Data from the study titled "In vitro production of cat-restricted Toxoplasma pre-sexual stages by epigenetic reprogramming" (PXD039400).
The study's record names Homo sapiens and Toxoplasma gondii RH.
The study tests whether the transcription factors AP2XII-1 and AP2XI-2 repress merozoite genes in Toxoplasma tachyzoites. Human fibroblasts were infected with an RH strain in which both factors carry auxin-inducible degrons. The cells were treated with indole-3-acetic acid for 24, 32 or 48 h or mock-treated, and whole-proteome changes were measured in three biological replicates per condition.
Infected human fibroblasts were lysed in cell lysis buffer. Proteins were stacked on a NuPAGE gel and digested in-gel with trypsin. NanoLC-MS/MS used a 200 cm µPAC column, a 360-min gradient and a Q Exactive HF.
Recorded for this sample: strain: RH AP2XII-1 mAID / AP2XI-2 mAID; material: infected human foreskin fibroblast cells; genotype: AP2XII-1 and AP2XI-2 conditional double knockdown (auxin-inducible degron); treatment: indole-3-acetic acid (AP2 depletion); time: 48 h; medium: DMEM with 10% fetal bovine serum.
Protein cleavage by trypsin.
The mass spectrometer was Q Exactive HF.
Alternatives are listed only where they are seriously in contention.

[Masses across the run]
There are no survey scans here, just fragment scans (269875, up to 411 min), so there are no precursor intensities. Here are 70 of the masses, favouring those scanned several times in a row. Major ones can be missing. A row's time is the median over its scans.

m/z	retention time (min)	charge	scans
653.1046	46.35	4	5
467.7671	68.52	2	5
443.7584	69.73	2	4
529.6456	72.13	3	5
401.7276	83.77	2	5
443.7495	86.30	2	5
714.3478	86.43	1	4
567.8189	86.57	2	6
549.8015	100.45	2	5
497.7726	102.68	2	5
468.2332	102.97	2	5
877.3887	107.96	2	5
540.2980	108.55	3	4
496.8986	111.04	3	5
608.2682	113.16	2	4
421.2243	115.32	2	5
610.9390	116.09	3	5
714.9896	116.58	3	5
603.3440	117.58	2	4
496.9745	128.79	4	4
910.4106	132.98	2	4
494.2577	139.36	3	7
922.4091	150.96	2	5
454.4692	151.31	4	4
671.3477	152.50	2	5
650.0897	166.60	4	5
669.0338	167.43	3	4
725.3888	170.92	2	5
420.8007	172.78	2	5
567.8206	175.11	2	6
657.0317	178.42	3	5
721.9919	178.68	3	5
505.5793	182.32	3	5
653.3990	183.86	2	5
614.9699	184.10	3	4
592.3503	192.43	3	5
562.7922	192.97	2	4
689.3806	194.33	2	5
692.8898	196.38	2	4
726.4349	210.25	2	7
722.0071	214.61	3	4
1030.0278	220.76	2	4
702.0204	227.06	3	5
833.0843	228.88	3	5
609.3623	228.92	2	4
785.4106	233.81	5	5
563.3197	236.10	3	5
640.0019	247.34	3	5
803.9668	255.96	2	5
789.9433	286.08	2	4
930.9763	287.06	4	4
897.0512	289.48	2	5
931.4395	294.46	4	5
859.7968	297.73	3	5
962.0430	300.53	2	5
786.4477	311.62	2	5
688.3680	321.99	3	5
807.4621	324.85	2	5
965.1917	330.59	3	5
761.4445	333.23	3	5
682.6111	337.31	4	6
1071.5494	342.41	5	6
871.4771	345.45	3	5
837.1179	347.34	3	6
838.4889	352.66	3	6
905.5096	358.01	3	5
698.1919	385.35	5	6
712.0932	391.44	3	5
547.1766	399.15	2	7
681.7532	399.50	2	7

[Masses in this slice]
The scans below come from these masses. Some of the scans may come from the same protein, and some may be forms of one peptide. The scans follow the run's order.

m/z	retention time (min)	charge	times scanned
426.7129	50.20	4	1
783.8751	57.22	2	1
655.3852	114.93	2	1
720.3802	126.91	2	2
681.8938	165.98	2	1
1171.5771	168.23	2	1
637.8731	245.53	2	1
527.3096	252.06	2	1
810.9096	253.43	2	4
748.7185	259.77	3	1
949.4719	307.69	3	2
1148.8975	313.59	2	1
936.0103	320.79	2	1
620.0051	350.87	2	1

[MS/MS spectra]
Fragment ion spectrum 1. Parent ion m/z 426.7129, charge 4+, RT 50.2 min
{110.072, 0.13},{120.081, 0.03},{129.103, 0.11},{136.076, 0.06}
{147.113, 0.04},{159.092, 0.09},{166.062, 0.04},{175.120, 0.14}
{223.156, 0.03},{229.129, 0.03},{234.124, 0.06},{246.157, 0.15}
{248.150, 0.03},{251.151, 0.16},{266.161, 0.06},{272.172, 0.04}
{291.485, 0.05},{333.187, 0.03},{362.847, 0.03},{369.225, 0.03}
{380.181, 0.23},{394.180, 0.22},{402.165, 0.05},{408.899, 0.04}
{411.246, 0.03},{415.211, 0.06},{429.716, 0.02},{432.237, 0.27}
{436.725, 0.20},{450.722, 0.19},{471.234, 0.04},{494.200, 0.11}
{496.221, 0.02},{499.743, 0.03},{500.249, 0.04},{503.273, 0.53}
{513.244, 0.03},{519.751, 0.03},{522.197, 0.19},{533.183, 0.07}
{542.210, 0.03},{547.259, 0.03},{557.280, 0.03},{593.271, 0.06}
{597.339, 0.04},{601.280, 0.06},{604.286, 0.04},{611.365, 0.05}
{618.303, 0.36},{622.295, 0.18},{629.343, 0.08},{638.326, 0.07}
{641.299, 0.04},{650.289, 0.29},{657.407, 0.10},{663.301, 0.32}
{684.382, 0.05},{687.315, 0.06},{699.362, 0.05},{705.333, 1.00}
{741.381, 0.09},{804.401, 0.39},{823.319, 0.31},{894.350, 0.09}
Likeliest peptide: LHKPDDGHVSDAWAR, 99%
From: Putative transmembrane protein (BN1205_071470, B9PQD9, Toxoplasma gondii)
Assignments:
175.12: y1
246.16: y2
432.24: y3
503.27: y4
618.30: y5
705.33: y6
804.40: y7
471.23: y8++
499.74: y9++
663.30: y12++
251.15: b2
450.72: b8++
500.25: b9++
362.85: b10+++
601.28: b11++
229.13: y2-NH3
415.21: y3-NH3
687.32: y6-H2O
223.16: a2
266.16: int HK
522.20: int PDDGH
110.07: H immonium
159.09: W immonium

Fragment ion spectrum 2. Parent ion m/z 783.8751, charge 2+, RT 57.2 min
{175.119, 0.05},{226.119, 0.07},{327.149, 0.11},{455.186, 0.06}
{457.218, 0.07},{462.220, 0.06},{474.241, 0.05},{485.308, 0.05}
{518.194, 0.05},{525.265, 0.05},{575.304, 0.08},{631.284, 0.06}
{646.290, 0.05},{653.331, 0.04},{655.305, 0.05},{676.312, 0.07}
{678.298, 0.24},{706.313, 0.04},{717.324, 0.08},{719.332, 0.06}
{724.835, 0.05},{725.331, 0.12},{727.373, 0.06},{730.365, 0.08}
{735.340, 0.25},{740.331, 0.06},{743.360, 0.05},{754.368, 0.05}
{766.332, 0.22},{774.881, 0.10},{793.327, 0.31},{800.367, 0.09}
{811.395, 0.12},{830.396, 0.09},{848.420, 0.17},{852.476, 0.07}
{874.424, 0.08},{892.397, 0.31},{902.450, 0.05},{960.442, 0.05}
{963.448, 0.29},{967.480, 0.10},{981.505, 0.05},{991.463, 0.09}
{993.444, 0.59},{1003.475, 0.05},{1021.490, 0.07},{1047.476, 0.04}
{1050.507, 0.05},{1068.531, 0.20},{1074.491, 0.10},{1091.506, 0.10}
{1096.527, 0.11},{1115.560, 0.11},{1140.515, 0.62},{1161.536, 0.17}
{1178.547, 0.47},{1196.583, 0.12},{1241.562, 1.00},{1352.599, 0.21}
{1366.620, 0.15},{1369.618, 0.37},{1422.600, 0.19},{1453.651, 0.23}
Likeliest peptide: ISSTSQDIC(+57.02)LEDKA, 99%
From: Putative transmembrane protein (BN1205_106220, B9PZ47, Toxoplasma gondii)
Assignments:
462.22: y4
575.30: y5
735.34: y6
848.42: y7
963.45: y8
1091.51: y9
1178.55: y10
1366.62: y12
1453.65: y13
717.32: y6-H2O
518.19: int C(+57.02)LED

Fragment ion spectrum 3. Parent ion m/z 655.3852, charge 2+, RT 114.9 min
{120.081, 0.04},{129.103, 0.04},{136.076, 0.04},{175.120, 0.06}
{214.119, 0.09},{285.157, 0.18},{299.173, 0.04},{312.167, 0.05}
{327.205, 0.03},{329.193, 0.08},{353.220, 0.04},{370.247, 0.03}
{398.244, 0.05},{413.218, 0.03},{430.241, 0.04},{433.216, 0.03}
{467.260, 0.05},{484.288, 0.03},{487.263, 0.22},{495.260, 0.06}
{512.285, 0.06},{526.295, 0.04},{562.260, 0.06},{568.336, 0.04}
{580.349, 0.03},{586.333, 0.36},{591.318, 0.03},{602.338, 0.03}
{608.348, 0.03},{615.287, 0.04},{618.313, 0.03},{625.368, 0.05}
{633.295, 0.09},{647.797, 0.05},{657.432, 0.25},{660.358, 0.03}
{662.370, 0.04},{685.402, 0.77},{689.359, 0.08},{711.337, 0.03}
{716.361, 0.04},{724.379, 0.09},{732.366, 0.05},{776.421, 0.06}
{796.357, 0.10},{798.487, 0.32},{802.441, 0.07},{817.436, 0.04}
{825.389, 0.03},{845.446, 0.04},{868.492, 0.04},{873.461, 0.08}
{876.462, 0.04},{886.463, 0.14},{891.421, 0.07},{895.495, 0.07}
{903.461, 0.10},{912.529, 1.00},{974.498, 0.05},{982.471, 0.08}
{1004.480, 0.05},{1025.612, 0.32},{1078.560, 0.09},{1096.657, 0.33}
Likeliest peptide: VNALNIVVGTPGR, 99%
From: ATP-dependent RNA helicase (TGRH88_028500, A0A7J6K6V7, Toxoplasma gondii)
Assignments:
175.12: y1
329.19: y3
430.24: y4
487.26: y5
586.33: y6
685.40: y7
798.49: y8
912.53: y9
1025.61: y10
1096.66: y11
214.12: b2
285.16: b3
398.24: b4
512.29: b5
625.37: b6
312.17: y3-NH3
413.22: y4-NH3
895.50: y9-NH3
495.26: b5-NH3
608.35: b6-NH3
370.25: a4
484.29: a5
299.17: int NAL
327.21: int NIV

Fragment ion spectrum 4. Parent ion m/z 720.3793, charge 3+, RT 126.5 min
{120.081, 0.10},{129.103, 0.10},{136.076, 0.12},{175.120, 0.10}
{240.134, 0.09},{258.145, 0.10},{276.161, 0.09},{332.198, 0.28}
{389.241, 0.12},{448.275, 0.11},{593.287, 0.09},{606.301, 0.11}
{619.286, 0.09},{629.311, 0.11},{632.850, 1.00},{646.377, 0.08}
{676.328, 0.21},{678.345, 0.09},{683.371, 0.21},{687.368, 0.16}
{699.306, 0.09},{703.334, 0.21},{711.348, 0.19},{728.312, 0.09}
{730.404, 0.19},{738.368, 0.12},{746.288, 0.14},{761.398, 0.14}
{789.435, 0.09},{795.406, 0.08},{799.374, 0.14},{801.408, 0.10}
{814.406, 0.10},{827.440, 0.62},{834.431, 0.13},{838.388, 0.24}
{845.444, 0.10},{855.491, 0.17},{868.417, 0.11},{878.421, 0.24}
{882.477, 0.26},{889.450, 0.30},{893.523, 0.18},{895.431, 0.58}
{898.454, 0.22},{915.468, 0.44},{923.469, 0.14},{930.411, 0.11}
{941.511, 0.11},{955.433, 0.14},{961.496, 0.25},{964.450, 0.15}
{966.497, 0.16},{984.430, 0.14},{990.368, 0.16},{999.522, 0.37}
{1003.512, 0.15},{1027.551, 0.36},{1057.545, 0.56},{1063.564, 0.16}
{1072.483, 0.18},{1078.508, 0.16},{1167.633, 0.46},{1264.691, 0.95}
Likeliest peptide: no confident match

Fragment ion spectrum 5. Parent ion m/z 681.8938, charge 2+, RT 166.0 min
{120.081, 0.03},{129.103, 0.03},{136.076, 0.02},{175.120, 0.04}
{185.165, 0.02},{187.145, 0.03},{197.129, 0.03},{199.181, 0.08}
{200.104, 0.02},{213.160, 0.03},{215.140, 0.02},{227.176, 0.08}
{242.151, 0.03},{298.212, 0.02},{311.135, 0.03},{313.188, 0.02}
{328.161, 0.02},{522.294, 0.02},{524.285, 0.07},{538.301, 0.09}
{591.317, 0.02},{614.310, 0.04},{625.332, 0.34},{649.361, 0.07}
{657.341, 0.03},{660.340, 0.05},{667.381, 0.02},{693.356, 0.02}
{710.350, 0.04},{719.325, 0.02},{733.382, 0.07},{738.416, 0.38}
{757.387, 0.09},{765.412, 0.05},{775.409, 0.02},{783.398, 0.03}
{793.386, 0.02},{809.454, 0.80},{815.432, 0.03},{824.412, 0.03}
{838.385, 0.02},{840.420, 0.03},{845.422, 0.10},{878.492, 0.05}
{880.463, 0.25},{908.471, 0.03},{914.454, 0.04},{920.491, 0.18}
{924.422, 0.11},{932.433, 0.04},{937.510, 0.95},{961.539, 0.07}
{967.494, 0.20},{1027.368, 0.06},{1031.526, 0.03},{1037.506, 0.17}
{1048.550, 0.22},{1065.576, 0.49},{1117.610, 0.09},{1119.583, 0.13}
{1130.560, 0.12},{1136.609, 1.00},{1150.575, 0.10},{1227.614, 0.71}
Likeliest peptide: LLAQQALSSYLR, 99%
From: ATP-dependent RNA helicase (TGRH88_028500, A0A7J6K6V7, Toxoplasma gondii)
Assignments:
175.12: y1
538.30: y4
625.33: y5
738.42: y6
809.45: y7
937.51: y8
1065.58: y9
1136.61: y10
227.18: b2
298.21: b3
920.49: y8-NH3
1048.55: y9-NH3
524.29: y9-H2O++
1119.58: y10-NH3
199.18: a2
200.10: int AQ
313.19: int LAQ
328.16: int AQQ
136.08: Y immonium

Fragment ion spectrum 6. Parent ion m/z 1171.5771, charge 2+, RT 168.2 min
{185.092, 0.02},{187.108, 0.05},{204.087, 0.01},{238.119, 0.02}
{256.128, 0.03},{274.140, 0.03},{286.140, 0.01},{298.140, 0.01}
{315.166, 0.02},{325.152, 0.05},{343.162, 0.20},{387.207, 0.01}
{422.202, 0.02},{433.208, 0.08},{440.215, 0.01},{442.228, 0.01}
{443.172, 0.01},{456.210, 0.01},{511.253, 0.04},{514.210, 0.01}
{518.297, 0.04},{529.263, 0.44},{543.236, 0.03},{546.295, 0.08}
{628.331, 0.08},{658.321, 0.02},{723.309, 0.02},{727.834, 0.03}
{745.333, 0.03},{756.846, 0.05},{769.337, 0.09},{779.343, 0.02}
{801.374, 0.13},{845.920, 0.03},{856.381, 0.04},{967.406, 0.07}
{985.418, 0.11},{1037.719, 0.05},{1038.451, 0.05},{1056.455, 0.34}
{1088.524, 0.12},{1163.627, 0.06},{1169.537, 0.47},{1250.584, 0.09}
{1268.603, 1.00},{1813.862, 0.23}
Likeliest peptide: FGIDIPKDDSPESEALVPSASPA, 90%
From: Putative transmembrane protein (BN1205_071470, B9PQD9, Toxoplasma gondii)
Assignments:
187.11: y2
274.14: y3
529.26: y6
628.33: y7
433.21: b4
546.30: b5
1088.52: b10
801.37: b15++
256.13: y3-H2O
511.25: y6-H2O
756.85: b14-H2O++
518.30: a5
286.14: int GID
343.16: int PSAS
440.22: int PSASP
456.21: int PKDD

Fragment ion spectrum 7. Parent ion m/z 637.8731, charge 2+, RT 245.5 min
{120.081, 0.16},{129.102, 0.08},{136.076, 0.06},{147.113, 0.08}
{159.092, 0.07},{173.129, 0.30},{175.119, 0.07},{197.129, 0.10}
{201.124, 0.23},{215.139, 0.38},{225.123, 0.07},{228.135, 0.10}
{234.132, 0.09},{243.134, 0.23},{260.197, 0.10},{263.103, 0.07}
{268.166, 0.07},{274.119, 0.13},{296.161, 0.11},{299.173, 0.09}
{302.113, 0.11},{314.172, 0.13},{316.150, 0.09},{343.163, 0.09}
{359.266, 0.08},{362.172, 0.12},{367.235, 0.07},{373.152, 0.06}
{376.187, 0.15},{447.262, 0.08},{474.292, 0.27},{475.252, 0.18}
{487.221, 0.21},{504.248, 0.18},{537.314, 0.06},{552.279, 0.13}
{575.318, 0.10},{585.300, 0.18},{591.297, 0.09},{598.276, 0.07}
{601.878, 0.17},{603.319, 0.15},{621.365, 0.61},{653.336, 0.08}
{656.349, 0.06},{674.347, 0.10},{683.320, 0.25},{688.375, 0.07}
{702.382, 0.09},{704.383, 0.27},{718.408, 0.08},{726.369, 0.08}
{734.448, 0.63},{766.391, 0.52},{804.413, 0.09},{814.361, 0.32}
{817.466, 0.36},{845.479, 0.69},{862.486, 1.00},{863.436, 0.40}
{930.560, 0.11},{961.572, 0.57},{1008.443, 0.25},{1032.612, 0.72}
Likeliest peptide: ELAVQIFDVIK, 99%
From: ATP-dependent RNA helicase (TGRH88_028500, A0A7J6K6V7, Toxoplasma gondii)
Assignments:
147.11: y1
260.20: y2
359.27: y3
474.29: y4
621.37: y5
734.45: y6
961.57: y8
1032.61: y9
243.13: b2
314.17: b3
129.10: y1-H2O
845.48: y7-NH3
225.12: b2-H2O
296.16: b3-H2O
215.14: a2
299.17: int AVQ
362.17: int FDV
376.19: int IFD
504.25: int QIFD
120.08: F immonium
Likely interfering peptide: SLDWAANFGHMMGFNSK, charge 3, m/z 638.29; its peaks: b2 201.12, b3 316.15, y5 552.28, y6 683.32, y7 814.36, y9 1008.44

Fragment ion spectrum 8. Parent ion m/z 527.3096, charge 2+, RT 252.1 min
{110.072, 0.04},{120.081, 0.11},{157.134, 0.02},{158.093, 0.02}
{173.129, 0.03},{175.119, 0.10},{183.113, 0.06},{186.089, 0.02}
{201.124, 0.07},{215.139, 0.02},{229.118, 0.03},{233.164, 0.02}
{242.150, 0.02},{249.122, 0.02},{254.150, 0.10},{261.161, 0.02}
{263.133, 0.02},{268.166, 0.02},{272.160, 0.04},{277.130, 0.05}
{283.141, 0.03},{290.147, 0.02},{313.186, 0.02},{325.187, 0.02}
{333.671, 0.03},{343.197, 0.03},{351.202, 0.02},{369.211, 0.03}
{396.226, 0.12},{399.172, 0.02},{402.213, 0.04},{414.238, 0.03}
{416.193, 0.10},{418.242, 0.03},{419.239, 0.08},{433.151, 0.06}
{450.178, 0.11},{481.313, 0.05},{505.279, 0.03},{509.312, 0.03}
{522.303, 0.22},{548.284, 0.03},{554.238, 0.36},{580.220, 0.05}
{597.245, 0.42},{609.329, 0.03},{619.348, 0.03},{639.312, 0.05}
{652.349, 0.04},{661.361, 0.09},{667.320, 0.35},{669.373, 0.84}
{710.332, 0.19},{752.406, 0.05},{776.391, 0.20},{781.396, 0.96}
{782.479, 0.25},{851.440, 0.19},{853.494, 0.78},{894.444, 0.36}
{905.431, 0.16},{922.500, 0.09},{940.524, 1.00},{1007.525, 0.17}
Likeliest peptide: LSALFSFLR, 99%
From: ATP-dependent RNA helicase (TGRH88_028500, A0A7J6K6V7, Toxoplasma gondii)
Assignments:
175.12: y1
522.30: y4
669.37: y5
853.49: y7
940.52: y8
201.12: b2
272.16: b3
619.35: b6
158.09: y1-NH3
418.24: y3-NH3
505.28: y4-NH3
652.35: y5-NH3
183.11: b2-H2O
254.15: b3-H2O
173.13: a2
233.16: int LF-CO
261.16: int LF
120.08: F immonium

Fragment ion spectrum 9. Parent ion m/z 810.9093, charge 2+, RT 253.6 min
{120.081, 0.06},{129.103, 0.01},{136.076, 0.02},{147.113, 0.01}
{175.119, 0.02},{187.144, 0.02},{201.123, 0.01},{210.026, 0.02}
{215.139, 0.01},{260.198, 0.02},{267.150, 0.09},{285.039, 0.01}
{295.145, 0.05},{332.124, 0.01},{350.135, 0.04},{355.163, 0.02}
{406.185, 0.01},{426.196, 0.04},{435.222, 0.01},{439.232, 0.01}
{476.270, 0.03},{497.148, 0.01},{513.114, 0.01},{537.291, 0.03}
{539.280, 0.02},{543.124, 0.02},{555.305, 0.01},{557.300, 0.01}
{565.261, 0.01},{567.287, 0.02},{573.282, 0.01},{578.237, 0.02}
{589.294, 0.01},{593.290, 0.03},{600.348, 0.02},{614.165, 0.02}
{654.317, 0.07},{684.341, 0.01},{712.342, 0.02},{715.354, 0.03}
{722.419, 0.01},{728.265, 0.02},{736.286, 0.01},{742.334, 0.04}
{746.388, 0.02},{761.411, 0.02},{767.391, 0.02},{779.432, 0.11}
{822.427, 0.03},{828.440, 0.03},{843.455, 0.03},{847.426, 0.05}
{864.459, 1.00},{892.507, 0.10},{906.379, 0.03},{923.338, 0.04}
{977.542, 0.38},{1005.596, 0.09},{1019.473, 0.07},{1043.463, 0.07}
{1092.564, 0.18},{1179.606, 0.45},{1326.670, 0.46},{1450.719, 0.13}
Likeliest peptide: FFFSDLPLSQYTR, 99%
From: ATP-dependent RNA helicase (TGRH88_028500, A0A7J6K6V7, Toxoplasma gondii)
Assignments:
175.12: y1
439.23: y3
567.29: y4
654.32: y5
767.39: y6
864.46: y7
977.54: y8
1092.56: y9
1179.61: y10
1326.67: y11
295.15: b2
847.43: y7-NH3
267.15: a2
201.12: int LS
332.12: int FSD-H2O
350.14: int FSD
120.08: F immonium
136.08: Y immonium

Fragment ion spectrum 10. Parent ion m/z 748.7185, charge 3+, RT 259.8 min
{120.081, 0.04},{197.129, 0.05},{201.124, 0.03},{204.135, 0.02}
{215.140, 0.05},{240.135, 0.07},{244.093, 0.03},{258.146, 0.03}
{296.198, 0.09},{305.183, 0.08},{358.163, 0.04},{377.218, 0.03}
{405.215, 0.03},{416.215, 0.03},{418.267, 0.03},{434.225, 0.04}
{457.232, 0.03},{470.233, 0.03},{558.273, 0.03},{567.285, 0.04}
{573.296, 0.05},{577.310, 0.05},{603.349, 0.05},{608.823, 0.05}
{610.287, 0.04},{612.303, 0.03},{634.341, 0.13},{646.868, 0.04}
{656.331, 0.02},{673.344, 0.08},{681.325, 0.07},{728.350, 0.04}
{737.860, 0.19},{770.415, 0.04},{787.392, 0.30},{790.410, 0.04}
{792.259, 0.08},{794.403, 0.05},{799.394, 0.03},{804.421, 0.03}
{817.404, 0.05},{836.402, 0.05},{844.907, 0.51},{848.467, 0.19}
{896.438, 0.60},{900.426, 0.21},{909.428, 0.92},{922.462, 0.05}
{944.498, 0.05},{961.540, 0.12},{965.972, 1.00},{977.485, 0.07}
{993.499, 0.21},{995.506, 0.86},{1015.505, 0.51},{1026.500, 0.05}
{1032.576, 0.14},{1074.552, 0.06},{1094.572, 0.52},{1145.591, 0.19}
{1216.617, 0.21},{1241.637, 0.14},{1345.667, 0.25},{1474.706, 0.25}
Likeliest peptide: LTVLEDVEEAAERGEGQLTGK, 99%
From: Uncharacterized protein (BN1205_057265, V4ZD55, Toxoplasma gondii)
Assignments:
204.14: y2
305.18: y3
418.27: y4
603.35: y6
1074.55: y10
1145.59: y11
573.30: y11++
1216.62: y12
608.82: y12++
1345.67: y13
673.34: y13++
1474.71: y14
737.86: y14++
787.39: y15++
844.91: y16++
909.43: y17++
965.97: y18++
1015.51: y19++
215.14: b2
201.12: y4-NH3++
836.40: y16-NH3++
900.43: y17-H2O++
197.13: b2-H2O
296.20: b3-H2O
244.09: int GEG
358.16: int LED
457.23: int VLED

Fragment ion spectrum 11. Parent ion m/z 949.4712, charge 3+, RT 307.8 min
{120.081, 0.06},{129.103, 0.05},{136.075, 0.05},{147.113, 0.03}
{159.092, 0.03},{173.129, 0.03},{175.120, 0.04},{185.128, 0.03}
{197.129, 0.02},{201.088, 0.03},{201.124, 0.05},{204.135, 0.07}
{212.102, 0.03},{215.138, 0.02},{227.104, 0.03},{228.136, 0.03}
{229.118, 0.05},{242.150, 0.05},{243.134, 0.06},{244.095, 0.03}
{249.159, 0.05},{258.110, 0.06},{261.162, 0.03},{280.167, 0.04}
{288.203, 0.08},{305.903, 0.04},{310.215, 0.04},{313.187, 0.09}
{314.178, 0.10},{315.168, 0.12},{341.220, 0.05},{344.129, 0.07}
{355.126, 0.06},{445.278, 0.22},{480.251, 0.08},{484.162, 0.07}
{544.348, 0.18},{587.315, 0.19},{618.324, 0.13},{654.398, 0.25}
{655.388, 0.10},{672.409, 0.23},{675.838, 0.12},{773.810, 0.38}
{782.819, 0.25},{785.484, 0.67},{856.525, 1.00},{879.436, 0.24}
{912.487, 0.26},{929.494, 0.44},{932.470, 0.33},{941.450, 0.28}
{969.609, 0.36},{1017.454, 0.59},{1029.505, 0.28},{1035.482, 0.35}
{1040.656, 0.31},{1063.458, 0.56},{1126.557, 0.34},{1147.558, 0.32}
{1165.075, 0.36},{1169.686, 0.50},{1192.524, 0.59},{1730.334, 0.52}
Likeliest peptide: SSTDDTDNKVEEQDLEALALQVLQGK, 90%
From: ATP-dependent RNA helicase (TGRH88_028500, A0A7J6K6V7, Toxoplasma gondii)
Assignments:
147.11: y1
204.14: y2
445.28: y4
544.35: y5
672.41: y6
785.48: y7
856.53: y8
969.61: y9
1040.66: y10
1169.69: y11
1063.46: b10
782.82: b14++
129.10: y1-H2O
315.17: y3-NH3
258.11: b3-H2O
773.81: b14-H2O++
185.13: int AL
201.09: int EA
201.12: int VE-CO
215.14: int LE-CO
228.14: int QV
229.12: int VE
242.15: int LQ
243.13: int LE
244.10: int QD
313.19: int ALQ
341.22: int LQV

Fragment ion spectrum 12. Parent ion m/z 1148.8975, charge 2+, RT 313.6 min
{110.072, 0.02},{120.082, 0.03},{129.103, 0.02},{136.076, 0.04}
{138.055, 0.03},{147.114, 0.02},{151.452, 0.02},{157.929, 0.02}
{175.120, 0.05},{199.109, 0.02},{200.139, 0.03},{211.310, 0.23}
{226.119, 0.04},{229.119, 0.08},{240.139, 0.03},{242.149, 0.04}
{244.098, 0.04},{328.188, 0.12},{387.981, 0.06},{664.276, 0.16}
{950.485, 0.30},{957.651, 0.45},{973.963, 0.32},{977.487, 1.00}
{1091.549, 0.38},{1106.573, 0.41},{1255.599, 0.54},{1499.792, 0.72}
Likeliest peptide: none found

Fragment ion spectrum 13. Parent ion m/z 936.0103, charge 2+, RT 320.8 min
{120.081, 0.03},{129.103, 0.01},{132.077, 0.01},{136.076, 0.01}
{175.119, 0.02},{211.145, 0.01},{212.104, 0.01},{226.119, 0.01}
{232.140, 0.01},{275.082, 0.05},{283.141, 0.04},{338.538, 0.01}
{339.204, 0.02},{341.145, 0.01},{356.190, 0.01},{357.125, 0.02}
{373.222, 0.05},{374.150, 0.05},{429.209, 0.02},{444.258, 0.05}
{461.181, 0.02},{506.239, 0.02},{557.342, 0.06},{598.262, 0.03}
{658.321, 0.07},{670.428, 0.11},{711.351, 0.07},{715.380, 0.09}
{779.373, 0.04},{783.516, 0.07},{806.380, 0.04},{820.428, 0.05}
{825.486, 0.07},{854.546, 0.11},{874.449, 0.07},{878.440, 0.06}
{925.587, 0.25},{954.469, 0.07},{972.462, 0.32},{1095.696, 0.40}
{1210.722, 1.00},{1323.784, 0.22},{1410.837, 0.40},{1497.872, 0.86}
Likeliest peptide: NC(+57.02)VSSIDGLAALILAPTR, 99%
From: ATP-dependent RNA helicase (TGRH88_028500, A0A7J6K6V7, Toxoplasma gondii)
Assignments:
175.12: y1
373.22: y3
444.26: y4
557.34: y5
670.43: y6
783.52: y7
854.55: y8
925.59: y9
1095.70: y11
1210.72: y12
1410.84: y14
1497.87: y15
275.08: b2
374.15: b3
461.18: b4
356.19: y3-NH3
357.13: b3-NH3

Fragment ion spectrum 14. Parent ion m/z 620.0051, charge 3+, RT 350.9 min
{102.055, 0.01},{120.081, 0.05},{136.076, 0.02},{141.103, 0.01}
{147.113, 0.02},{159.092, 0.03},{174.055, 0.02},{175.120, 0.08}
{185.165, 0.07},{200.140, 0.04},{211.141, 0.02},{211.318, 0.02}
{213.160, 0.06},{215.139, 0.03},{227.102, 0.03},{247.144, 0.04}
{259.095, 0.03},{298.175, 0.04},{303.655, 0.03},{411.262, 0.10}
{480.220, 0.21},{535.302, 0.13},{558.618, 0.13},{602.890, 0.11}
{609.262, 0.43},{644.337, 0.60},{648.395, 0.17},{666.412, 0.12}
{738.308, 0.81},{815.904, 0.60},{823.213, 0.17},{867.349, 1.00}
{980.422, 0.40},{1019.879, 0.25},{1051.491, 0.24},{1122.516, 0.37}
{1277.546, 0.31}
Likeliest peptide: LVLPSLLAALEEESW(+31.99)R, 90%
From: Stalled ribosome sensor GCN1 (GCN1, Q92616, Homo sapiens)
Assignments:
175.12: y1
480.22: y3
609.26: y4
738.31: y5
867.35: y6
980.42: y7
1122.52: y9
213.16: b2
185.17: a2
259.10: int EE
298.18: int LPS
411.26: int LPSL
102.06: E immonium
159.09: W immonium

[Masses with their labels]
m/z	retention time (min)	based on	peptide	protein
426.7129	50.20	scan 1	LHKPDDGHVSDAWAR	Putative transmembrane protein (B9PQD9)
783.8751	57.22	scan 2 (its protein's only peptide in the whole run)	ISSTSQDIC(+57.02)LEDKA	Putative transmembrane protein (B9PZ47) (rests on one peptide)
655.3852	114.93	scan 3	VNALNIVVGTPGR	ATP-dependent RNA helicase (A0A7J6K6V7)
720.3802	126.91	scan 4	unassigned	-
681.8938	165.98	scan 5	LLAQQALSSYLR	ATP-dependent RNA helicase (A0A7J6K6V7)
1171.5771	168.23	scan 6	FGIDIPKDDSPESEALVPSASPA	Putative transmembrane protein (B9PQD9)
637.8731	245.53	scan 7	ELAVQIFDVIK	ATP-dependent RNA helicase (A0A7J6K6V7)
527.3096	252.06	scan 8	LSALFSFLR	ATP-dependent RNA helicase (A0A7J6K6V7)
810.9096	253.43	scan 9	FFFSDLPLSQYTR	ATP-dependent RNA helicase (A0A7J6K6V7)
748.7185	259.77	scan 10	LTVLEDVEEAAERGEGQLTGK	Uncharacterized protein (V4ZD55)
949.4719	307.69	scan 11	SSTDDTDNKVEEQDLEALALQVLQGK	ATP-dependent RNA helicase (A0A7J6K6V7)
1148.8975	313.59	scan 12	unassigned	-
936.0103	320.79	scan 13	NC(+57.02)VSSIDGLAALILAPTR	ATP-dependent RNA helicase (A0A7J6K6V7)
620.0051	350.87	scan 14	LVLPSLLAALEEESW(+31.99)R	GCN1

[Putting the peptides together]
- Scans 1 and 6: 2 peptides of Putative transmembrane protein (BN1205_071470, B9PQD9, Toxoplasma gondii). These scans cover residues 180-194 and 341-363 of its 363 residues.
- Scans 3, 5, 7, 8, 9, 11 and 13: 7 peptides of ATP-dependent RNA helicase (TGRH88_028500, A0A7J6K6V7, Toxoplasma gondii). These scans cover residues 140-152, 205-233, 259-271, 372-380, 583-594 and 981-1006 of its 1009 residues.